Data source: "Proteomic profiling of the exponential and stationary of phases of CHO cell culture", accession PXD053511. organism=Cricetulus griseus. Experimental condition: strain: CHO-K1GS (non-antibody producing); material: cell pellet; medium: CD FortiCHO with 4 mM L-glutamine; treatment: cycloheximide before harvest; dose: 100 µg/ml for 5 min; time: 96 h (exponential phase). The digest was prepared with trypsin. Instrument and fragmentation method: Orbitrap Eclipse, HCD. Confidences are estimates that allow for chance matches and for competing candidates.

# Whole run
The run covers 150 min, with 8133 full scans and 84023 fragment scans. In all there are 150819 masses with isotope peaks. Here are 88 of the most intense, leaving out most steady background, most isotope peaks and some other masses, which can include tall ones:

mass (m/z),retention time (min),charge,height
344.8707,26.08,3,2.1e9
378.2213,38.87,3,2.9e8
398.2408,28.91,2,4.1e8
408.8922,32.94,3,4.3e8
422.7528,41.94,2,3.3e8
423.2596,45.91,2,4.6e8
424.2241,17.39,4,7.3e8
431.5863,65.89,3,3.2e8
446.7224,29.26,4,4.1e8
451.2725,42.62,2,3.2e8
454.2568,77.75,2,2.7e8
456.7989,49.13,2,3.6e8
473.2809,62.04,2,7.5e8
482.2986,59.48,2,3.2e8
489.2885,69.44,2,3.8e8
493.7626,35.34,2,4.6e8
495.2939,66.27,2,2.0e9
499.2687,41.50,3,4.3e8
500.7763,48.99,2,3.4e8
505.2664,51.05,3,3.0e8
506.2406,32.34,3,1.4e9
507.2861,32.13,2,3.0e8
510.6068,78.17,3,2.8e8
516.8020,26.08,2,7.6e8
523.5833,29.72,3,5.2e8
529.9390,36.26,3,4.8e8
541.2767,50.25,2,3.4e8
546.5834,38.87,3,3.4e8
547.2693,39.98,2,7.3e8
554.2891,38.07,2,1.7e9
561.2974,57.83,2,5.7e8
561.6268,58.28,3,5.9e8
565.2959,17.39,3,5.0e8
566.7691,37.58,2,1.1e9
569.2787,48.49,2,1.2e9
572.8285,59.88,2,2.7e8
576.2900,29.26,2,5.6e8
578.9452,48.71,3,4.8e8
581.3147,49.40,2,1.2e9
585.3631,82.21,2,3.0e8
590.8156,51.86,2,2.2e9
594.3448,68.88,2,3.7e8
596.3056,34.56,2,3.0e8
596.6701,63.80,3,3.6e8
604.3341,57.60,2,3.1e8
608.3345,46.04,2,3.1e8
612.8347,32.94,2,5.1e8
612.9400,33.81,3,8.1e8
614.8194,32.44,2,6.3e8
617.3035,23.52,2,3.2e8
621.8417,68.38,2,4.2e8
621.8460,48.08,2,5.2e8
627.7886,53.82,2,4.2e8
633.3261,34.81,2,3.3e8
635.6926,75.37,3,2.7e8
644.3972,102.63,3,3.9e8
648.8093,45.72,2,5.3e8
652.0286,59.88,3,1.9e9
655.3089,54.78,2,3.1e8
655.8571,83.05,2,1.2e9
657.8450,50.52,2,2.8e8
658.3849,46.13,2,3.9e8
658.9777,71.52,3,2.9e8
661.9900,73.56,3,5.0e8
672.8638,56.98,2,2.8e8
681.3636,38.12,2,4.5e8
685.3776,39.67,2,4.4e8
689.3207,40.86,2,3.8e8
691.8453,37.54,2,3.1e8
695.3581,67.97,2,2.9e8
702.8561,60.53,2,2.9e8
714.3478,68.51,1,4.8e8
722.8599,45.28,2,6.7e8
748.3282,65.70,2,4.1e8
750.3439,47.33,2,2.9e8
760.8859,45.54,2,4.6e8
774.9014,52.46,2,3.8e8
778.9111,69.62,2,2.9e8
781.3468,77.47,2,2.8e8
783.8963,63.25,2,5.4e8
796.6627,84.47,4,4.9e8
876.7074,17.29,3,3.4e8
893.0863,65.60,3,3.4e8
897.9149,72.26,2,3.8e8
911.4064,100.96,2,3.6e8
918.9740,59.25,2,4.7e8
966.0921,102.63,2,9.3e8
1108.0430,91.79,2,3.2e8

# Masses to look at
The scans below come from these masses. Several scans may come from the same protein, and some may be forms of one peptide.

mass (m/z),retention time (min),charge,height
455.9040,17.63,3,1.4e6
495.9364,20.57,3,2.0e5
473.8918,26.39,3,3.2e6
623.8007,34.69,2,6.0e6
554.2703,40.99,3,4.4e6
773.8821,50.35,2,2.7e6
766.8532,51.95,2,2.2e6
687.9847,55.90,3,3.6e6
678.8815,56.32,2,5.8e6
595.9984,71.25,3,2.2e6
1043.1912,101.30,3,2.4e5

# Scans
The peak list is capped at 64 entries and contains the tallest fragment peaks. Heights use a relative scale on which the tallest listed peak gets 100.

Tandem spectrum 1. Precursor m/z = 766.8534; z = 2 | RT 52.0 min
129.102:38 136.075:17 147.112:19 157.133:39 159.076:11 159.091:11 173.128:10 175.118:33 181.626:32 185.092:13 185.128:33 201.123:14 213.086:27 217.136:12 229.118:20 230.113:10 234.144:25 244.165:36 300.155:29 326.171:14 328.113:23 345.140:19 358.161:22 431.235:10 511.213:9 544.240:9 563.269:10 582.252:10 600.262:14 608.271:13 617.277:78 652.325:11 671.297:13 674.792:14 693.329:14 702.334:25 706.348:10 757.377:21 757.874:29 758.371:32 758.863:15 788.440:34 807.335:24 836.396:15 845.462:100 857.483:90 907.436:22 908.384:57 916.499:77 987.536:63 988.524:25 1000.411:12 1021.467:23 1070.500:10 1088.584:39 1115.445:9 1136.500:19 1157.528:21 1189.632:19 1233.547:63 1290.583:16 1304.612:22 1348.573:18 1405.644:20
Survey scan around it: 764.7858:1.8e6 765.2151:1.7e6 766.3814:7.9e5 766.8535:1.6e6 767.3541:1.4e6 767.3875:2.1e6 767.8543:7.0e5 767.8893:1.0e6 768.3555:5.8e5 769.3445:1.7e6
Peak annotations: y1 +K (147.112); y2 +S (234.144); y5 +DVD (563.269); y7 +ED (807.335); y8 +T (908.384); y9 +L (1021.467); y10 +D (1136.500); y11 +P (1233.547); y11(2+) (617.277); y12 +D (1348.573); y12(2+) (674.792); b2 +AL (185.128); b3 +D (300.155); y1-18 (129.102); y11-18(2+) (608.271); a2 (157.133); internal LDP (326.171); internal DPD (328.113)
Leading candidate: ALDPDLTEDDVDSK
How sure: secure
Protein: MAU2 chromatid cohesion factor homolog (H671_1g1165, A0A061IQY6)

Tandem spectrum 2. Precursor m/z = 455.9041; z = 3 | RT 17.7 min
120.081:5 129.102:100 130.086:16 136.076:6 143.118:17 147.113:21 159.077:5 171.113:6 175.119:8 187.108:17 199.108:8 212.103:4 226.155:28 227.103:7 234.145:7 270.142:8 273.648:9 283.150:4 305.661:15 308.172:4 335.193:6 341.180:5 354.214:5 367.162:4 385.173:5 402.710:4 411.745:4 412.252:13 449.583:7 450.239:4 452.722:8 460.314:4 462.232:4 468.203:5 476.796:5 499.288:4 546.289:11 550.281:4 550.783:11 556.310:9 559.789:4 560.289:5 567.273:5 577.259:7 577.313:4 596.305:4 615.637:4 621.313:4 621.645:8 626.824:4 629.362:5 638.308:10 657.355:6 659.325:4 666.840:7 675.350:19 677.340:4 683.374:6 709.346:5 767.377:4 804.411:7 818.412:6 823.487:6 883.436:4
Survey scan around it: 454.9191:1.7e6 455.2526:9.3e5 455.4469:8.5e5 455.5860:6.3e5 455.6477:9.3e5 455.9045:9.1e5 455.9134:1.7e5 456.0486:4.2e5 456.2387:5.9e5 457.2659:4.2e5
Peak annotations: y2 +PA (187.108); y4 +PK (412.252); y5 +S (499.288); y6 +G (556.310); y7 +T (657.355); b2 +GI (171.113); b3 +H (308.172); b4 +C[Carbamidomethyl] (468.203); b5 +V (567.273); b6 +A (638.308); b7 +A (709.346); y6-17(2+) (270.142); a2 (143.118)
Leading candidate: GIHC[Carbamidomethyl]VAATGSPKPA
How sure: secure
Protein: Nucleoside diphosphate kinase (Nme6, G3HKQ3)

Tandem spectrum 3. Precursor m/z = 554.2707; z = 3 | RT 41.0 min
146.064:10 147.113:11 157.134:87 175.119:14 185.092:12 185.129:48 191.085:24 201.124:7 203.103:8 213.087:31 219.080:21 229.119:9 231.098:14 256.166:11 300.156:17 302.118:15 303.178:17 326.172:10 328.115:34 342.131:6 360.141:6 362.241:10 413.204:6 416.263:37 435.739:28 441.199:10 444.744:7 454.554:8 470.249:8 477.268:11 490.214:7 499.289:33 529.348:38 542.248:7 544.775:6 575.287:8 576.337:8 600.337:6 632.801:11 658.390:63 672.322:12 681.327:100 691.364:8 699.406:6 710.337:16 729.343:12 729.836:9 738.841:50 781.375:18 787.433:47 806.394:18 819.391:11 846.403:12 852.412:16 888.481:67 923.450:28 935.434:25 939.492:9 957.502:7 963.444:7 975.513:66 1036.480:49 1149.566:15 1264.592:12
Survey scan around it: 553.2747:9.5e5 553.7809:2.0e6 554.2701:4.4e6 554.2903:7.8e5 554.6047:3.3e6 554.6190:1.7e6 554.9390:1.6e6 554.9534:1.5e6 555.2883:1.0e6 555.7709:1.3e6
Compared with scan 1, this peptide measures about 128.10 Da heavier. Shared peaks include scan 1's b2, b3 and y1. Shifted by that mass: scan 1's y2 to 362.241 (y3 here), y5 to 691.364 (y6 here), y7 to 935.434 (y8 here), y8 to 1036.480 (y9 here), y9 to 1149.566 (y10 here).
Peak annotations: y1 +K (147.113); y3 +SK (362.241); y4 +D (477.268); y5 +V (576.337); y6 +D (691.364); y7 +D (806.394); y8 +E (935.434); y9 +T (1036.480); y10 +L (1149.566); y10(2+) (575.287); y11 +D (1264.592); y11(2+) (632.801); y12(2+) +P (681.327); y12(3+) (454.554); y13(2+) +D (738.841); b2 +AL (185.129); b3 +D (300.156); y12-18(2+) (672.322); y13-18(2+) (729.836); a2 (157.134); internal LDP (326.172); internal DPD (328.115); internal LDPD (441.199)
Leading candidate: ALDPDLTEDDVDSKK
How sure: secure
Protein: MAU2 chromatid cohesion factor homolog (H671_1g1165, A0A061IQY6)
Looks chimeric with: MSTEEIIQR, charge 2, m/z 553.78; its peaks: y1 (175.119); b2 (219.080); y2 (303.178); y3 (416.263); y4 (529.348); y5 (658.390); y6 (787.433); y7 (888.481); y8 (975.513)

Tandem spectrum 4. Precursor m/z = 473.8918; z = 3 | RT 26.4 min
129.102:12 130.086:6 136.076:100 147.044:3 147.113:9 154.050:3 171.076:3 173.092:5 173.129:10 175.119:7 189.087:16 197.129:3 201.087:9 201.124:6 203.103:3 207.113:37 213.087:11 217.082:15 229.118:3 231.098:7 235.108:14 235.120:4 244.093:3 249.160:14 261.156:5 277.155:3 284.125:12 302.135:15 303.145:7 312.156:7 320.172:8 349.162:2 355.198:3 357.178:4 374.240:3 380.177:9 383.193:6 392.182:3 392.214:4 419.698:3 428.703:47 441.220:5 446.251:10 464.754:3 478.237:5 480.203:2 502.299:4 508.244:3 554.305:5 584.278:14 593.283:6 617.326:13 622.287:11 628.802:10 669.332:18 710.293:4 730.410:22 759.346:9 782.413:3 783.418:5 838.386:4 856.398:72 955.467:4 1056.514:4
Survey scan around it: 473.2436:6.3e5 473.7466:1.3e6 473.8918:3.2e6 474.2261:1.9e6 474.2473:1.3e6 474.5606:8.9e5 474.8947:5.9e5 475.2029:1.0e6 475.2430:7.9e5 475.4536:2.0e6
Peak annotations: y1 +K (147.113); y4 +MTE (508.244); y5 +N (622.287); y6 +H (759.346); y6(2+) (380.177); y7 +P (856.398); y7(2+) (428.703); y8 +V (955.467); y8(2+) (478.237); y9 +T (1056.514); y10(2+) +E (593.283); y11(2+) +A (628.802); b2 +YA (235.108); y1-18 (129.102); y1-17 (130.086); y7-18 (838.386); y7-18(2+) (419.698); y10-18(2+) (584.278); a2 (207.113); internal AE-28 (173.092); internal TV-28 (173.129); internal VP (197.129); internal AE (201.087); internal TV (201.124); internal ET-28 (203.103); internal ET-18 (213.087); internal ET (231.098); internal PH (235.120); internal AET-18 (284.125); internal AET (302.135); internal PHN (349.162); internal PHNM (480.203); internal PHNMTE (710.293); imm Y (136.076)
Leading candidate: YAETVPHNMTEK
How sure: secure
Protein: General transcription factor IIH subunit 1 (H671_3g10391, A0A061IDM7)
Looks chimeric with: YLDIHER, charge 2, m/z 473.24; its peaks: y1 (175.119); b2 (277.155); b3 (392.182); y3 (441.220); y4 (554.305); y5 (669.332); y6 (782.413)

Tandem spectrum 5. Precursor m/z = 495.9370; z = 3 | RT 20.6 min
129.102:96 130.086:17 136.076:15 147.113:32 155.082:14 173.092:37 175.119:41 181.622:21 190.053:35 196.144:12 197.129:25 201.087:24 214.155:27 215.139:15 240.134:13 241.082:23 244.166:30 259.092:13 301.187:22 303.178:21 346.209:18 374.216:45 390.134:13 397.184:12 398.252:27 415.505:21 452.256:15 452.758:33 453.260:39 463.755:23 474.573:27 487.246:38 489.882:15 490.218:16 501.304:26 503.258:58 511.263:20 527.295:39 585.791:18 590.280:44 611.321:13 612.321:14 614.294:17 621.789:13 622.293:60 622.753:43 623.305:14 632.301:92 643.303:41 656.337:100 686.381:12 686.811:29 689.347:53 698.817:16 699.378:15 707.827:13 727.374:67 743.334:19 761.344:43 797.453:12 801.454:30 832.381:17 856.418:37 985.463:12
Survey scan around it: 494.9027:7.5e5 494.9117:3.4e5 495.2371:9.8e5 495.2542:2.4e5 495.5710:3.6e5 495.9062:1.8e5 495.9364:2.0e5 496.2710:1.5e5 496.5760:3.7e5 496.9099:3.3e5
Peak annotations: y1 +K (147.113); y4 +AGA (346.209); y6 +ED (590.280); y7 +V (689.347); b8 (797.453); y1-18 (129.102); y1-17 (130.086); y13-17(2+) (614.294); b4-17(2+) (197.129)
Leading candidate: IKPAATSQVEDAGAK
How sure: probable
Protein: Zinc finger protein 512 (Znf512, A0A9J7GC14)
Looks chimeric with: RQLEEAEEEAQR, charge 3, m/z 496.58; its peaks: y1 (175.119); y2 (303.178); y3 (374.216); b3 (398.252); y4 (503.258); b4 (527.295); y5 (632.301); b5 (656.337); b6 (727.374); y6 (761.344); y7 (832.381); b7 (856.418); b8 (985.463)

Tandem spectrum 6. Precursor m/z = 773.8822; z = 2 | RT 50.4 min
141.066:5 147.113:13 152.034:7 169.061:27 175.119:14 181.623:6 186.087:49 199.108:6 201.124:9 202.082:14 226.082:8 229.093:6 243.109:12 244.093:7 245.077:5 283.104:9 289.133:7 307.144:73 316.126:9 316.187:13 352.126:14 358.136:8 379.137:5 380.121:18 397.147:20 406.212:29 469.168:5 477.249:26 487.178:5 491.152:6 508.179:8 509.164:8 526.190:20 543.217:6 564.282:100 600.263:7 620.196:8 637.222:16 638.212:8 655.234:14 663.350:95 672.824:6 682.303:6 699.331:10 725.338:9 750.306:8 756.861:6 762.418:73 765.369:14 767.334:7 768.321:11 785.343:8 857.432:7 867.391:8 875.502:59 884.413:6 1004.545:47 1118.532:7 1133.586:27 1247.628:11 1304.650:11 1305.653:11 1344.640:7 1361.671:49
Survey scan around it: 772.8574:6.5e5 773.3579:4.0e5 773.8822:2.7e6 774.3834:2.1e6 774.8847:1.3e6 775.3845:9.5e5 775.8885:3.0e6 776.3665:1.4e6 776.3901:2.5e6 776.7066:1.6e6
Peak annotations: y1 +K (147.113); y2 +C[Carbamidomethyl] (307.144); y3 +V (406.212); y4 +A (477.249); y5 +S (564.282); y6 +V (663.350); y7 +V (762.418); y8 +L (875.502); y9 +E (1004.545); y10 +E (1133.586); y11 +N (1247.628); y12 +G (1304.650); y13 +G (1361.671); b2 +GQ (186.087); b3 +G (243.109); b6 +GNE (543.217); b8 +EL (785.343); b9 +V (884.413); y2-18 (289.133); y13-17 (1344.640); y13-17(2+) (672.824); b2-17 (169.061); b3-17 (226.082); b4-17 (283.104); b5-17 (397.147); b6-17 (526.190); b7-17 (655.234); b8-18 (767.334); b8-17 (768.321); b9-17 (867.391); parent-17(2+) (765.369); internal GGN (229.093); internal NE (244.093); internal GGNE (358.136); y12 M+1 (1305.653)
Leading candidate: GQGGNEELVVSAVC[Carbamidomethyl]K
How sure: secure
Protein: Zinc finger protein 512 (Znf512, A0A9J7GC14)

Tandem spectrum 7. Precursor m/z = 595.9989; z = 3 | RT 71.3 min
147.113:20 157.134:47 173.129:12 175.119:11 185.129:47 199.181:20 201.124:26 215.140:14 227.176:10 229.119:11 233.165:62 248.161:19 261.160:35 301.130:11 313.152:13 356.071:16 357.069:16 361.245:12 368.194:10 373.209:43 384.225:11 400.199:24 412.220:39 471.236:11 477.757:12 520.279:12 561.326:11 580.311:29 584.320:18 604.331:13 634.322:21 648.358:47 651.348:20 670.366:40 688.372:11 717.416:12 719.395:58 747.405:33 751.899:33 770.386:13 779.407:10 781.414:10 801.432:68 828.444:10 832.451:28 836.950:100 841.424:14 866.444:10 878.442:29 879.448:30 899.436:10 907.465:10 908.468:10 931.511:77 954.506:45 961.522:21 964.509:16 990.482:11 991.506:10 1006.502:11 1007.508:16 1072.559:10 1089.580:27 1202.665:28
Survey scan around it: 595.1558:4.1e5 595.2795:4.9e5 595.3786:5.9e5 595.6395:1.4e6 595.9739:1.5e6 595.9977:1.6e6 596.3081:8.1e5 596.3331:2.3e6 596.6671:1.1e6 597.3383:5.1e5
Peak annotations: y1 +K (147.113); y2 +T (248.161); y3 +L (361.245); y5 +AE (561.326); y6 +S (648.358); y7 +A (719.395); y9 +EL (961.522); y10 +Q (1089.580); y11 +L (1202.665); y12(2+) +H (670.366); y13(2+) +Y (751.899); y14(2+) +V (801.432); y15(2+) +A (836.950); b2 +IA (185.129); b5 +VYH (584.320); b8 +LQE (954.506); b8(2+) (477.757); y10-17 (1072.559); y15-17(2+) (828.444); b11-18(2+) (604.331); a2 (157.134); internal LT (215.140); internal YH (301.130); internal VYH (400.199); internal AVYH (471.236)
Leading candidate: IAVYHLQELASAELTK
How sure: secure
Protein: Zinc finger protein 512 (Znf512, A0A9J7GC14)
Looks chimeric with: SPQVPAAQQMLNFPEK, charge 3, m/z 595.64; its peaks: b3 (313.152); y3 (373.209); b4 (412.220); y4 (520.279); b6 (580.311); y5 (634.322); b7 (651.348); y6 (747.405); b8 (779.407); y7 (878.442); b9 (907.465); y8 (1006.502)

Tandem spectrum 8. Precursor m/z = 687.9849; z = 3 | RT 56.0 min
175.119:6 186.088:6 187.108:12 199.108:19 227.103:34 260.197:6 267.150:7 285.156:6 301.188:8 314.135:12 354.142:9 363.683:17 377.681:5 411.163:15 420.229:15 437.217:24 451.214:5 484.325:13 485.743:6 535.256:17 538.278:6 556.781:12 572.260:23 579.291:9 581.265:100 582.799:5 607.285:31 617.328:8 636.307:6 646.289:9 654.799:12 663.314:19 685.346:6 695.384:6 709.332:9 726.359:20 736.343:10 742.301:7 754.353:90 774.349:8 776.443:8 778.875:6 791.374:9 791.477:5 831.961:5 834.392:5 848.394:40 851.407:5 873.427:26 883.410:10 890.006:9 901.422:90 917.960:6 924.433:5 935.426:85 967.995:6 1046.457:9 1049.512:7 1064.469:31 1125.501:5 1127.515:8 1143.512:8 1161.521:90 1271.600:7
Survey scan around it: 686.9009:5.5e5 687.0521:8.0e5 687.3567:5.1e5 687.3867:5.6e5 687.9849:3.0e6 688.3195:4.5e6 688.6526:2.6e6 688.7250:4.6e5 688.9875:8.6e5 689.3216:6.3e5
Peak annotations: y2 +LK (260.197); y3 +C[Carbamidomethyl] (420.229); y4 +D (535.256); y5 +Q (663.314); y6 +Q (791.374); y7 +G (848.394); y8 +S (935.426); y9 +E (1064.469); y10 +P (1161.521); y10(2+) (581.265); y11(2+) +F (654.799); b3 +SEH (354.142); b4 +G (411.163); b6 +PV (607.285); b7 +F (754.353); b7(2+) (377.681); b8 +F (901.422); b8(2+) (451.214); b10 +PE (1127.515); y5-17 (646.289); y6-17 (774.349); y9-18 (1046.457); y10-18 (1143.512); y10-18(2+) (572.260); b7-18 (736.343); b8-18 (883.410); a6 (579.291); a7 (726.359); a8 (873.427); internal GQ (186.088); internal PE-28 (199.108); internal PE (227.103); internal PES (314.135)
Leading candidate: SEHGPVFFPESGQQDC[Carbamidomethyl]LK
How sure: secure
Protein: Zinc finger protein 512 (Znf512, A0A9J7GC14)

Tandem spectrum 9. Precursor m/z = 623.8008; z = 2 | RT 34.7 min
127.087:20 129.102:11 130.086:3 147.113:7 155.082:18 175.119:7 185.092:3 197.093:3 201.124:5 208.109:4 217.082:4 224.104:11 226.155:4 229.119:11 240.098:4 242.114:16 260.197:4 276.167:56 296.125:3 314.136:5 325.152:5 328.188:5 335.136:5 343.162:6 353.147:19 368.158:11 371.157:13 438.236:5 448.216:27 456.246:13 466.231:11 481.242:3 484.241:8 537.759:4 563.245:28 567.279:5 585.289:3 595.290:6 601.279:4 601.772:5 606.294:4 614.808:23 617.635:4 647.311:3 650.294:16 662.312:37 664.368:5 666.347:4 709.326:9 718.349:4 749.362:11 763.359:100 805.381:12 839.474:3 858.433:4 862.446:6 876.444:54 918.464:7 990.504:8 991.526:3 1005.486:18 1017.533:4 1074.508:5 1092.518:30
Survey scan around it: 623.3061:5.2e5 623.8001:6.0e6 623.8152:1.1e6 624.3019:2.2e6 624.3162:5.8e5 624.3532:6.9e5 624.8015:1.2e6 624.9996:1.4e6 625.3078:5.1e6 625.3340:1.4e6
Peak annotations: y1 +R (175.119); y2 +T (276.167); y4 +GD (448.216); y5 +D (563.245); y6 +V (662.312); y7 +T (763.359); y8 +L (876.444); y9 +E (1005.486); y10 +S (1092.518); y11(2+) +P (595.290); b2 +GP (155.082); b3 +S (242.114); b4 +E (371.157); b5 +L (484.241); b6 +T (585.289); y8-18 (858.433); y10-18 (1074.508); y10-18(2+) (537.759); b3-18 (224.104); b4-18 (353.147); b5-18 (466.231); b6-18 (567.279); b7-18 (666.347); a2 (127.087); a4 (343.162); a5 (456.246); internal PS (185.092); internal TV (201.124); internal SE (217.082); internal PSE-18 (296.125); internal PSE (314.136)
Leading candidate: GPSELTVDGDTR
How sure: secure
Protein: MAU2 chromatid cohesion factor homolog (H671_1g1165, A0A061IQY6)
Looks chimeric with: VEVLSAETQNR, charge 2, m/z 623.33; its peaks: b2 (229.119); b3 (328.188); y5 (647.311); y6 (718.349); y7 (805.381); y8 (918.464); y9 (1017.533)

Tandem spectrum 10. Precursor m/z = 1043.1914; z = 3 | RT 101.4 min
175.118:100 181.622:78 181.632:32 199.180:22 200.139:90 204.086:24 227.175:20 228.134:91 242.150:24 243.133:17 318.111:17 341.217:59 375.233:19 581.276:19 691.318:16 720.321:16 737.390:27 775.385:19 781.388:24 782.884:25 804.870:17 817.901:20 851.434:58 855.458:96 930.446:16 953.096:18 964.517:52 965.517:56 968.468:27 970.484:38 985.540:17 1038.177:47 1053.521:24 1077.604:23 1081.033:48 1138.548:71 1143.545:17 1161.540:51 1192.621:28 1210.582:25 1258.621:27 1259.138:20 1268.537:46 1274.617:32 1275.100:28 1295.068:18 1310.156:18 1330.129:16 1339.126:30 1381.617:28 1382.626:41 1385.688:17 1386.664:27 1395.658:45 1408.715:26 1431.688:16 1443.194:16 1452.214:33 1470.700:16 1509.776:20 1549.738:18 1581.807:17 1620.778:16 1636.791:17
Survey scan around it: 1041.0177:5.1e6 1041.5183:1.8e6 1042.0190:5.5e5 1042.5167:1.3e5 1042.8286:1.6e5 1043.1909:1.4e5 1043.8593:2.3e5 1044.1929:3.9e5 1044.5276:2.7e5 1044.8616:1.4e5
Peak annotations: y1 +R (175.118); y3 +SI (375.233); y6 +SFQ (737.390); y7 +N (851.434); y8 +I (964.517); y9 +I (1077.604); y10 +D (1192.621); b12 (1385.688); b17(2+) (968.468); y8 M+1 (965.517)
Leading candidate: YYHGPTPIQSLQYATSQDIINSFQSIR
How sure: probable
Protein: General transcription factor IIH subunit 1 (H671_3g10391, A0A061IDM7)

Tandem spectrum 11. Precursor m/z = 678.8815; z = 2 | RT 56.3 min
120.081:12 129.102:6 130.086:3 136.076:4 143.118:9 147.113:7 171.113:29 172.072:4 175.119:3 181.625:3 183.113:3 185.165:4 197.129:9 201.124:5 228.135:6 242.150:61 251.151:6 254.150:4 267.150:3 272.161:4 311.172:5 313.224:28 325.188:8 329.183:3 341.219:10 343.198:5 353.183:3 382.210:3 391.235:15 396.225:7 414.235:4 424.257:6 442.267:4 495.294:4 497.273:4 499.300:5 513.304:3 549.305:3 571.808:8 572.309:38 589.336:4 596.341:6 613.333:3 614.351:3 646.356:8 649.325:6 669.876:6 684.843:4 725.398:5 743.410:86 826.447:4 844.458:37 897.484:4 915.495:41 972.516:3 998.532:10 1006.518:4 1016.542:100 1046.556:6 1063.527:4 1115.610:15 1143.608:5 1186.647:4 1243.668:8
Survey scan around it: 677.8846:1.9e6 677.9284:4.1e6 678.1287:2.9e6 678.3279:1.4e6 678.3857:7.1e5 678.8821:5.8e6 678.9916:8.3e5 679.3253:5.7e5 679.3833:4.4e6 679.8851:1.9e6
Peak annotations: y1 +K (147.113); y3 +PF (391.235); y5 +PT (589.336); y6 +G (646.356); y7 +P (743.410); y8 +T (844.458); y9 +A (915.495); y10 +T (1016.542); y11 +V (1115.610); y12 +A (1186.647); y13 +G (1243.668); b2 +LG (171.113); b3 +A (242.150); b4 +V (341.219); b5 +T (442.267); b6 +A (513.304); b7 +T (614.351); y1-18 (129.102); y1-17 (130.086); y5-17 (572.309); y7-18 (725.398); y8-18 (826.447); y9-18 (897.484); y10-18 (998.532); y11-18(2+) (549.305); y13-18(2+) (613.333); b5-18 (424.257); b6-18 (495.294); b7-18 (596.341); a2 (143.118); a4 (313.224); parent-18(2+) (669.876); internal VT-18 (183.113); internal VT (201.124); internal GAV (228.135); internal AVT-18 (254.150); internal AVT (272.161); internal GAVT (329.183); internal AVTA (343.198); internal TPGP (353.183); imm F (120.081)
Leading candidate: LGAVTATPGPTPFK
How sure: secure
Protein: Zinc finger protein 512 (Znf512, A0A9J7GC14)

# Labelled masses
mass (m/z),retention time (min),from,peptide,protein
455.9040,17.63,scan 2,GIHC[Carbamidomethyl]VAATGSPKPA,Nme6
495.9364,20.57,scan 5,IKPAATSQVEDAGAK,Znf512
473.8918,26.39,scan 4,YAETVPHNMTEK,General transcription factor IIH subunit 1 (A0A061IDM7)
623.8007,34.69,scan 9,GPSELTVDGDTR,MAU2 chromatid cohesion factor homolog (A0A061IQY6)
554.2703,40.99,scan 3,ALDPDLTEDDVDSKK,MAU2 chromatid cohesion factor homolog (A0A061IQY6)
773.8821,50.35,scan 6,GQGGNEELVVSAVC[Carbamidomethyl]K,Znf512
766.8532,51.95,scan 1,ALDPDLTEDDVDSK,MAU2 chromatid cohesion factor homolog (A0A061IQY6)
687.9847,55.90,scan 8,SEHGPVFFPESGQQDC[Carbamidomethyl]LK,Znf512
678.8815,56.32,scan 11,LGAVTATPGPTPFK,Znf512
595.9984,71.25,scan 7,IAVYHLQELASAELTK,Znf512
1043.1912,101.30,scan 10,YYHGPTPIQSLQYATSQDIINSFQSIR,General transcription factor IIH subunit 1 (A0A061IDM7)

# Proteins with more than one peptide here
- Scans 1, 3 and 9: 3 peptides of MAU2 chromatid cohesion factor homolog (H671_1g1165, A0A061IQY6). These scans cover residues 470-484 and 490-501 of its 1085 residues.
- Scans 4 and 10: 2 peptides of General transcription factor IIH subunit 1 (H671_3g10391, A0A061IDM7). These scans cover residues 231-242 and 406-432 of its 572 residues.
- Scans 5, 6, 7, 8 and 11: 5 peptides of Zinc finger protein 512 (Znf512, A0A9J7GC14). These scans cover residues 5-18, 83-97, 313-330, 349-364 and 530-544 of its 570 residues.